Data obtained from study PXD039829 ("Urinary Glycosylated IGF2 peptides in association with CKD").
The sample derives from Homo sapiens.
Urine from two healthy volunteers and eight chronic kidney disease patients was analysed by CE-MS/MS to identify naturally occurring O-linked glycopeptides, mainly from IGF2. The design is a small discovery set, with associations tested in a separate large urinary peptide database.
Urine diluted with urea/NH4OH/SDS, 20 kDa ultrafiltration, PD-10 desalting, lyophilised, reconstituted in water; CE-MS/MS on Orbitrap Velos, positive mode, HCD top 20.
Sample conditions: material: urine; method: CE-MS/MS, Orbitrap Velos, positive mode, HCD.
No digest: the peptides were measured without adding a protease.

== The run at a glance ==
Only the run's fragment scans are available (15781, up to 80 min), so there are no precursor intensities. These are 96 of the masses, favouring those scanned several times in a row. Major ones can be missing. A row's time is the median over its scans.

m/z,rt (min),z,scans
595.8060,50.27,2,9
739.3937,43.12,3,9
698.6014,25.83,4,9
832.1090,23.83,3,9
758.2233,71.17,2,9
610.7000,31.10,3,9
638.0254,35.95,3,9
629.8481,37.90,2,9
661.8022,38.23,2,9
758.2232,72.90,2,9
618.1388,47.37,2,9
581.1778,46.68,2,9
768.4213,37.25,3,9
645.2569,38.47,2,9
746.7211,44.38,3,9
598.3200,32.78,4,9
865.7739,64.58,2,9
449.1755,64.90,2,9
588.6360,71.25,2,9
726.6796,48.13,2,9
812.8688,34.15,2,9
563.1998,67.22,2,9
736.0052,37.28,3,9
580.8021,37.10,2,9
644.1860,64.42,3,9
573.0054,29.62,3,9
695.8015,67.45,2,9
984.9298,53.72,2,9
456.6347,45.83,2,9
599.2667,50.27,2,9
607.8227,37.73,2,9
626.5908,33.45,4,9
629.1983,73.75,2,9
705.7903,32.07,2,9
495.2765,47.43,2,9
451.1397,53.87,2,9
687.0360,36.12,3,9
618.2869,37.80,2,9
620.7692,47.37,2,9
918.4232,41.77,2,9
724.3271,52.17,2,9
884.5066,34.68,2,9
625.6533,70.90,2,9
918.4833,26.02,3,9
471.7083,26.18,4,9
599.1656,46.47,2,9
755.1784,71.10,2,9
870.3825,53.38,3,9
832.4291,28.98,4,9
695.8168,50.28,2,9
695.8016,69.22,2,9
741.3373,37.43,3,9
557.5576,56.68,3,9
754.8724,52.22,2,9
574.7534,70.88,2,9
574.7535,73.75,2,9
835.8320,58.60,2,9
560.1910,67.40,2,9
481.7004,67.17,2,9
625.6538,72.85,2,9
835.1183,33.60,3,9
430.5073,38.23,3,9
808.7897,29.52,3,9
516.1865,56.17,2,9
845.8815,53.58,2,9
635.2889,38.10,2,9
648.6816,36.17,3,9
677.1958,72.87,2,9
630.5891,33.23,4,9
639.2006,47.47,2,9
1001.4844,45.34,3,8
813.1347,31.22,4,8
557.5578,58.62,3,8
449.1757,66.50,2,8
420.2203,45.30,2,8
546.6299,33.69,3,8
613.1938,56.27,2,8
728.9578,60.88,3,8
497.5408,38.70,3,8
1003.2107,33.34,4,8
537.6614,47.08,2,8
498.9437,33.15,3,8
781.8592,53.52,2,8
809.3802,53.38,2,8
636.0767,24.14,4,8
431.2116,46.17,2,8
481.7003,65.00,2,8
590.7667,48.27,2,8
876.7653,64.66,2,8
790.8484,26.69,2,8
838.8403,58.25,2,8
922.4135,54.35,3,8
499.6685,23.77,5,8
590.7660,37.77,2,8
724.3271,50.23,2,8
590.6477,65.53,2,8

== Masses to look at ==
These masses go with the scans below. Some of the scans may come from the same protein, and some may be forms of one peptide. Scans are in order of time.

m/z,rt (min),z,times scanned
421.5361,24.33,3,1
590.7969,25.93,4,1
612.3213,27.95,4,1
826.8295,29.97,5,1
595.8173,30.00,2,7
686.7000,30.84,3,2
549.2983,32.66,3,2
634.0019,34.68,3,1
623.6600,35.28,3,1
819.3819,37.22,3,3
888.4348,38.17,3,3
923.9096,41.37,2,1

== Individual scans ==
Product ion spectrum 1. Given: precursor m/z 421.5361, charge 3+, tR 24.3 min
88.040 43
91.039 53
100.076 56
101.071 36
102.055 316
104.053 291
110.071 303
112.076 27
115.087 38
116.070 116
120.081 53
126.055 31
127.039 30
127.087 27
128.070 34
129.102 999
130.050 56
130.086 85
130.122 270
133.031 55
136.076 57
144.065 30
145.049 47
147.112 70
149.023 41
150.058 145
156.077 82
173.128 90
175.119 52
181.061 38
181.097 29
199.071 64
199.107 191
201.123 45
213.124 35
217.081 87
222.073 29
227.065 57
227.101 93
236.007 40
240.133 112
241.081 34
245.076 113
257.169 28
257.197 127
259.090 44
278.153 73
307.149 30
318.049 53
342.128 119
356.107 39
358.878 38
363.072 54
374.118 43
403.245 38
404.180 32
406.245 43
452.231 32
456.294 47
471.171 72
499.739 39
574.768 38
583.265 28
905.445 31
Annotation:
ion	m/z
y1	150.058
y2	278.153
y3	406.245
y9²⁺	583.265
b2	227.101
b3	342.128
b4	471.171
y7-H2O²⁺	452.231
y9-NH3²⁺	574.768
a2	199.107
int(EDE-H2O)	356.107
int(EDE)	374.118
imm D	88.040
imm E	102.055
imm M	104.053
Ranking:
* PEDEEEKKKM (0.98)
From: Heat shock protein HSP 90-beta (HSP90AB1, P08238) (or a close relative)

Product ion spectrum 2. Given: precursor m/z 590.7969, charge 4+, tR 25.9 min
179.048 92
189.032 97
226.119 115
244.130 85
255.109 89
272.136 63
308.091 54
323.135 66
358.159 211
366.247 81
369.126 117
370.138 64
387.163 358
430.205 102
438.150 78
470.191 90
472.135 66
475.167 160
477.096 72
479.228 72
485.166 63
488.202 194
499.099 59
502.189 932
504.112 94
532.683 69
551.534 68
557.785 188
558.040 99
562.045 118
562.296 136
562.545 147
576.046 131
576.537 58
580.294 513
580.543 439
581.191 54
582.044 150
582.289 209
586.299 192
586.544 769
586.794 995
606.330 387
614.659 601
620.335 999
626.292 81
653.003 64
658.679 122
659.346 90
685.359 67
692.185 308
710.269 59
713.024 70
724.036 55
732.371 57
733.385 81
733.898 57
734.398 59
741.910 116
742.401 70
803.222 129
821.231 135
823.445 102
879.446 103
Annotation:
ion	m/z
y9	626.292
y11	879.446
y16²⁺	741.910
y17²⁺	823.445
y19³⁺	620.335
y20³⁺	658.679
y22⁴⁺	562.045
b2	272.136
b3	387.163
b4	502.189
b6²⁺	358.159
y16-NH3²⁺	733.385
b2-NH3	255.109
b3-NH3	370.138
b4-NH3	485.166
b12-H2O²⁺	732.371
precursor-H2O⁴⁺	586.299
precursor-NH3⁴⁺	586.544
int(PAG)	226.119
y22⁴⁺ iso1	562.296
y22⁴⁺ iso2	562.545
precursor-NH3⁴⁺ iso1	586.794
Ranking:
* DRDDGRYPPRPRPRPPAGGGGGG (0.90)
From: Glycoprotein Xg (XG, P55808)

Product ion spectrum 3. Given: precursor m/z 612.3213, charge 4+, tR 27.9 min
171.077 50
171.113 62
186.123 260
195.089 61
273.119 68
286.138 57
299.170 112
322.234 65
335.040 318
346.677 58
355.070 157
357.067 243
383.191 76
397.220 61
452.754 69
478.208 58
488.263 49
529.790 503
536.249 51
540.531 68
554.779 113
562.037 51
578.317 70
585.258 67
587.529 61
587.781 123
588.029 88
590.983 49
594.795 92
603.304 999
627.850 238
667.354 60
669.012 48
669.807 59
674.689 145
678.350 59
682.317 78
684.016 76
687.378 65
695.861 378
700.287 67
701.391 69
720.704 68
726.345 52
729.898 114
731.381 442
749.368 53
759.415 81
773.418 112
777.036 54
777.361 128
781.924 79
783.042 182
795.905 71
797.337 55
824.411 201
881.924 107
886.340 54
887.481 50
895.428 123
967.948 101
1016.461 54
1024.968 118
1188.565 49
Annotation:
ion	m/z
y4	397.220
b4	536.249
b5²⁺	346.677
b7²⁺	452.754
b9²⁺	529.790
b10²⁺	578.317
b11²⁺	627.850
b12²⁺	701.391
b13²⁺	729.898
b14²⁺	773.418
b18³⁺	684.016
y11-H2O²⁺	587.781
b7-NH3	887.481
Ranking:
* YTRDRLVPGPVFGSKDNFHGLA (0.90)
From: Vesicular integral-membrane protein VIP36 (LMAN2, Q12907)

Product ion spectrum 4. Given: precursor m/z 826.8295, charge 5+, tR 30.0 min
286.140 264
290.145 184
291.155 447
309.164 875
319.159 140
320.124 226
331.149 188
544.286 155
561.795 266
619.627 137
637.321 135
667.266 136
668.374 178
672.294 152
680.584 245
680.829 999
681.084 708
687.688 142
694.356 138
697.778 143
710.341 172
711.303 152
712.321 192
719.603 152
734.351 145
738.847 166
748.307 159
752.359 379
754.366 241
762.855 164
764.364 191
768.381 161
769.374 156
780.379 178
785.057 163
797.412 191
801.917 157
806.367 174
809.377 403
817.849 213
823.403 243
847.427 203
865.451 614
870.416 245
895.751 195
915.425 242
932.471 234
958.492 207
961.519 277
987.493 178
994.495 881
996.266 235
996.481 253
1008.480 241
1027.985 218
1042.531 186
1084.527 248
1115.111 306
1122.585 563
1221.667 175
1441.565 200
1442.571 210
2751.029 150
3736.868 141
Annotation: no ion series assigned
Ranking: no reliable match

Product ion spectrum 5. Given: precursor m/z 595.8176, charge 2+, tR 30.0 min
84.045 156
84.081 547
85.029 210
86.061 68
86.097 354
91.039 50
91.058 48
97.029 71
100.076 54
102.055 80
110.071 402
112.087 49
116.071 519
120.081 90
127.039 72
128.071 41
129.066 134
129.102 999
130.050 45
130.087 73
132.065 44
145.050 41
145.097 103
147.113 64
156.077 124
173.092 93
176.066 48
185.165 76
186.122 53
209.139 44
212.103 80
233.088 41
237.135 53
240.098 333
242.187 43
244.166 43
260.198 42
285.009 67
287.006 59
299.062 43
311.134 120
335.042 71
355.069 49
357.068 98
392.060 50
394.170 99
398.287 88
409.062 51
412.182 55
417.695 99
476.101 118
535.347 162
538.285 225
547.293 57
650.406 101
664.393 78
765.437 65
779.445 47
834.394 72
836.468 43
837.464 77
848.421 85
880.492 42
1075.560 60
Annotation:
ion	m/z
y1	116.071
y2	244.166
y5	650.406
y6	779.445
y7	880.492
b2	240.098
b3	311.134
b4	412.182
b7	834.394
b7²⁺	417.695
b9	1075.560
b9²⁺	538.285
b4-H2O	394.170
a1	84.045
a2	212.103
int(RLK)	398.287
int(HRLK)	535.347
imm K-NH3	84.081
imm L/I	86.097
imm E	102.055
imm H	110.071
imm R-NH3	112.087
Ranking:
* (-17.03)-QQATEHRLKP (0.95)
From: Small integral membrane protein 24 (SMIM24, O75264)

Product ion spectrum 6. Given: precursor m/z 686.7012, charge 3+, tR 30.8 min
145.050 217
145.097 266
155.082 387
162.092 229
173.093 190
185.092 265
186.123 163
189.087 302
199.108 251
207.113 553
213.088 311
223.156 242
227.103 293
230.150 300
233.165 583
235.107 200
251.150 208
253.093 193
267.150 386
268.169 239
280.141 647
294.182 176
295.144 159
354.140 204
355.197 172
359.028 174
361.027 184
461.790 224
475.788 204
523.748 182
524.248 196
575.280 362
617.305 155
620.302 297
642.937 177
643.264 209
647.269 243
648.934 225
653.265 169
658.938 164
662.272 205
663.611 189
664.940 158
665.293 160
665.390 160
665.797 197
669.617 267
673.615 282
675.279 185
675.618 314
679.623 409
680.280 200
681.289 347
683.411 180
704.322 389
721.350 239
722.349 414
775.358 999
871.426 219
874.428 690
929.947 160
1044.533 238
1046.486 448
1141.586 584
Annotation:
ion	m/z
y5	575.280
y6	704.322
y7	775.358
y8	874.428
y10	1044.533
y11	1141.586
b2	235.107
a2	207.113
int(PEK)	355.197
int(PEKSKL)	683.411
Ranking:
* FSPEKSKLPGIVAEGRDDL (0.90)
From: Antithrombin-III (SERPINC1, P01008)

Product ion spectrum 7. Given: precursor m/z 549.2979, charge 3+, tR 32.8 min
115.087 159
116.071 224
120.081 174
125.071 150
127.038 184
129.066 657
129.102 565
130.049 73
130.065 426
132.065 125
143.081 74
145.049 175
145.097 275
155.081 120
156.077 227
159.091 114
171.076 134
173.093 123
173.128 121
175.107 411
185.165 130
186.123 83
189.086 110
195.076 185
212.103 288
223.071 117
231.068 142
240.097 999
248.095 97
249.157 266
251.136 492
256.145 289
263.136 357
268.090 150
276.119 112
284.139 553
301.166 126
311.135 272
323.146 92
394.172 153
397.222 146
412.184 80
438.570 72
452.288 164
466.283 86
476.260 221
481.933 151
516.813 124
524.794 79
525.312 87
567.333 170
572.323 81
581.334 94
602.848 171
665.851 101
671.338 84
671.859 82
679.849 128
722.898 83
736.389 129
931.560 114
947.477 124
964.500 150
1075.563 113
Compared with scan 5, the neutral mass is about 455.25 Da heavier. Shared peaks include that scan's b2, b3, b4 and b9.
Annotation:
ion	m/z
y2	175.107
b2	240.097
b3	311.135
b4	412.184
b8	947.477
b9	1075.563
b11²⁺	679.849
b12²⁺	736.389
b2-NH3	223.071
b4-H2O	394.172
b11-NH3²⁺	671.338
a2	212.103
int(PWL)	397.222
imm W	159.091
Ranking:
* (-17.03)-QQATEHRLKPWLVG (0.99)
From: Small integral membrane protein 24 (SMIM24, O75264)

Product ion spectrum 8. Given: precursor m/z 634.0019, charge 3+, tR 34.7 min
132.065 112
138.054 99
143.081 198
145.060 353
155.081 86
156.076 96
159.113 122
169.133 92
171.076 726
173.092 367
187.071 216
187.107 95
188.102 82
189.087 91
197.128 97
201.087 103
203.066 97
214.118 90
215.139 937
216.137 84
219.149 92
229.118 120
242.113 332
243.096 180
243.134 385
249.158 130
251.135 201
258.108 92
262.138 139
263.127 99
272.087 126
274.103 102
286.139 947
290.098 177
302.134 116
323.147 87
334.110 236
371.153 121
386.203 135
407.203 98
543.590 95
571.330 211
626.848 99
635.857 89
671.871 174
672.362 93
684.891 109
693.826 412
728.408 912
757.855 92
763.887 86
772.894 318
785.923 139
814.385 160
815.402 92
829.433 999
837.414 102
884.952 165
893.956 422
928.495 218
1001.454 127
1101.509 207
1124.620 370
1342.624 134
Annotation:
ion	m/z
y9²⁺	571.330
y11²⁺	684.891
y12²⁺	728.408
y13²⁺	785.923
y14²⁺	829.433
y15²⁺	893.956
b2	243.134
b15²⁺	884.952
y7-NH3	928.495
y9-NH3	1124.620
y10-NH3²⁺	626.848
a2	215.139
int(SDS-H2O)	272.087
int(SDS)	290.098
int(DSV)	302.134
Ranking:
* IESDSVQPVPRFRQEL (0.90)
From: Beta-Ala-His dipeptidase (CNDP1, Q96KN2)

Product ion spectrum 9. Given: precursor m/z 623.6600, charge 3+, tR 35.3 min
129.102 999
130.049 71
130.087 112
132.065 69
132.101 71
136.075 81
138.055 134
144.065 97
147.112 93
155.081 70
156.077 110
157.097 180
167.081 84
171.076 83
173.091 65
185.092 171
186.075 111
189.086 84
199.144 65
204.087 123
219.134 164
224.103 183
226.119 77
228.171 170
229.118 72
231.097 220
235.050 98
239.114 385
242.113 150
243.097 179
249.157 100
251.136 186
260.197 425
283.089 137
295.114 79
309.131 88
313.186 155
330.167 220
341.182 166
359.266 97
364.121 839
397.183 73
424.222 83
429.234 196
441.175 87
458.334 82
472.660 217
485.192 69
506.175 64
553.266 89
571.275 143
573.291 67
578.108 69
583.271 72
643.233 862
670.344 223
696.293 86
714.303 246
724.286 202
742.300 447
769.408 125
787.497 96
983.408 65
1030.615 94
Annotation:
ion	m/z
y1	132.101
y2	260.197
y3	359.266
y4	458.334
y7	787.497
y10	1030.615
b2	239.114
b4	441.175
b6	643.233
b7	742.300
b10	983.408
b7-H2O	724.286
a7	714.303
int(PSG-H2O)	224.103
int(PSG)	242.113
int(VTE)	330.167
int(VPSG)	341.182
int(VTEV)	429.234
int(PSGVTE)	571.275
Ranking:
* HTSDSDVPSGVTEVVVKL (0.99)
From: Clusterin (CLU, P10909)

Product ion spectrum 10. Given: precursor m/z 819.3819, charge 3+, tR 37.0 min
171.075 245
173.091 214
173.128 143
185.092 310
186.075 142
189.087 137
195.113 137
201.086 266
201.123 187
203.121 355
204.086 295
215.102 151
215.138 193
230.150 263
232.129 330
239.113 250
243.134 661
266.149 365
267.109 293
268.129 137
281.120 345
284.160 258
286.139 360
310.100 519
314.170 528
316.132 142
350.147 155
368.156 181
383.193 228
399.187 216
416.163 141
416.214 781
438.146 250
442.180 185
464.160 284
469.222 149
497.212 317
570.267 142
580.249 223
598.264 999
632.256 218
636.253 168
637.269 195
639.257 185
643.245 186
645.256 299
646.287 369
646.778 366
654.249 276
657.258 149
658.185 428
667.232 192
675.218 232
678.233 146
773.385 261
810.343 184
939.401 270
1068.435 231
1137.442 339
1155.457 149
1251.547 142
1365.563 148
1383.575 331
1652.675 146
Annotation:
ion	m/z
y2	232.129
y4	416.214
b4	497.212
b5	598.264
b7	810.343
b8	939.401
b9	1068.435
b10	1155.457
b12	1383.575
y2-NH3	215.102
y4-NH3	399.187
b5-H2O	580.249
b10-H2O	1137.442
b12-H2O	1365.563
b14-H2O	1652.675
a2	203.121
a4	469.222
a5	570.267
int(PSV-H2O)	266.149
int(PSV)	284.160
int(EHT-H2O)	350.147
int(EHT)	368.156
Ranking:
* MVEHTPDEESIDWTKIEPSVN (0.90)
From: Vesicular integral-membrane protein VIP36 (LMAN2, Q12907)

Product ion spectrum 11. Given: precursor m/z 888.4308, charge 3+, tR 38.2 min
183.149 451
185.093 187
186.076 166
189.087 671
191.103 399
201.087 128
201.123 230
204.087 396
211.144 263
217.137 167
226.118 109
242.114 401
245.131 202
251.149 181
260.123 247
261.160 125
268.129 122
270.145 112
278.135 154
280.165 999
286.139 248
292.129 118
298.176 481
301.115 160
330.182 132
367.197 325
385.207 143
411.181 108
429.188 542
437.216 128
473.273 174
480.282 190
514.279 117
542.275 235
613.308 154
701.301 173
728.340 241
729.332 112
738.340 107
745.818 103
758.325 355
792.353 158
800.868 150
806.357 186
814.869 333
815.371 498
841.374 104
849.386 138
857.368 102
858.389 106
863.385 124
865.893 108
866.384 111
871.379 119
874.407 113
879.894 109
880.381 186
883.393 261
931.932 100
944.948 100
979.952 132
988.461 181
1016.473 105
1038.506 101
Annotation:
ion	m/z
y2	191.103
y3	278.135
b2	292.129
b3	429.188
b4	542.275
b5	613.308
b6	728.340
b7	815.371
b12²⁺	701.301
b13²⁺	758.325
b14²⁺	814.869
b16²⁺	944.948
b17²⁺	988.461
y3-H2O	260.123
b3-H2O	411.181
b14-NH3²⁺	806.357
b15-NH3²⁺	879.894
b17-NH3²⁺	979.952
a4	514.279
int(LSP-H2O)	280.165
int(LSP)	298.176
int(SPLS)	385.207
int(HLAD)	437.216
Ranking:
* YQHLADSKNDNDNIFLSPLSISTA (0.90)
From: Antithrombin-III (SERPINC1, P01008)

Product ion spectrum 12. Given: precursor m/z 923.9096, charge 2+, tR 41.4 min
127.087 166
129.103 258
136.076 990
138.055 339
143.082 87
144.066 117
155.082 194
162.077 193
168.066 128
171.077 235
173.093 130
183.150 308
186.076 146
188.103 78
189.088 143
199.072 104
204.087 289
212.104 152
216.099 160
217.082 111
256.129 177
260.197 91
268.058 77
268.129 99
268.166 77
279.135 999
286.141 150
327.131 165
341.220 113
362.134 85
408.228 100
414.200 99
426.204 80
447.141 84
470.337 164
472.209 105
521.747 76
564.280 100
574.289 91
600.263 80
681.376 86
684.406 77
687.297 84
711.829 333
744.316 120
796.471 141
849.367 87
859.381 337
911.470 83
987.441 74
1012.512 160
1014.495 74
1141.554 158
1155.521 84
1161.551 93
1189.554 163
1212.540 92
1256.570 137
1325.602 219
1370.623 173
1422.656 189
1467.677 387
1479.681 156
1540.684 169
Annotation:
ion	m/z
y2	279.135
y3	426.204
y5	681.376
y7	911.470
y8	1012.512
y9	1141.554
y11	1370.623
y12	1467.677
b2	217.082
b2-H2O	199.072
b3-H2O	362.134
a2	189.088
int(PND)	327.131
imm Y	136.076
Ranking:
* DTYPNDETTERVFPY (0.99)
From: Vesicular integral-membrane protein VIP36 (LMAN2, Q12907)

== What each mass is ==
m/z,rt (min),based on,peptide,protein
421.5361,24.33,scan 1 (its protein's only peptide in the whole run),PEDEEEKKKM,HSP90AB1 (or a close relative) (rests on one peptide)
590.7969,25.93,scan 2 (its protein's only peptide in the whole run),DRDDGRYPPRPRPRPPAGGGGGG,XG (rests on one peptide)
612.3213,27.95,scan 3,YTRDRLVPGPVFGSKDNFHGLA,LMAN2
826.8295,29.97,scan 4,no label,-
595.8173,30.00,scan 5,(-17.03)-QQATEHRLKP,SMIM24
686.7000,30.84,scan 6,FSPEKSKLPGIVAEGRDDL,SERPINC1
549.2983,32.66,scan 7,(-17.03)-QQATEHRLKPWLVG,SMIM24
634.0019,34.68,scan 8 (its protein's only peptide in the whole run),IESDSVQPVPRFRQEL,CNDP1 (rests on one peptide)
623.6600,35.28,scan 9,HTSDSDVPSGVTEVVVKL,CLU
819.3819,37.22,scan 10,MVEHTPDEESIDWTKIEPSVN,LMAN2
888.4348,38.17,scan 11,YQHLADSKNDNDNIFLSPLSISTA,SERPINC1
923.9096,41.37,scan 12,DTYPNDETTERVFPY,LMAN2

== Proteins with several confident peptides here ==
- Scans 3, 10 and 12: 3 peptides of Vesicular integral-membrane protein VIP36 (LMAN2, Q12907). These scans cover residues 137-158, 162-176 and 277-297 of its 356 residues.
- Scans 5 and 7: 2 peptides of Small integral membrane protein 24 (SMIM24, O75264). These scans cover residues 21-34 of its 130 residues.
- Scans 6 and 11: 2 peptides of Antithrombin-III (SERPINC1, P01008). These scans cover residues 95-118 and 376-394 of its 464 residues.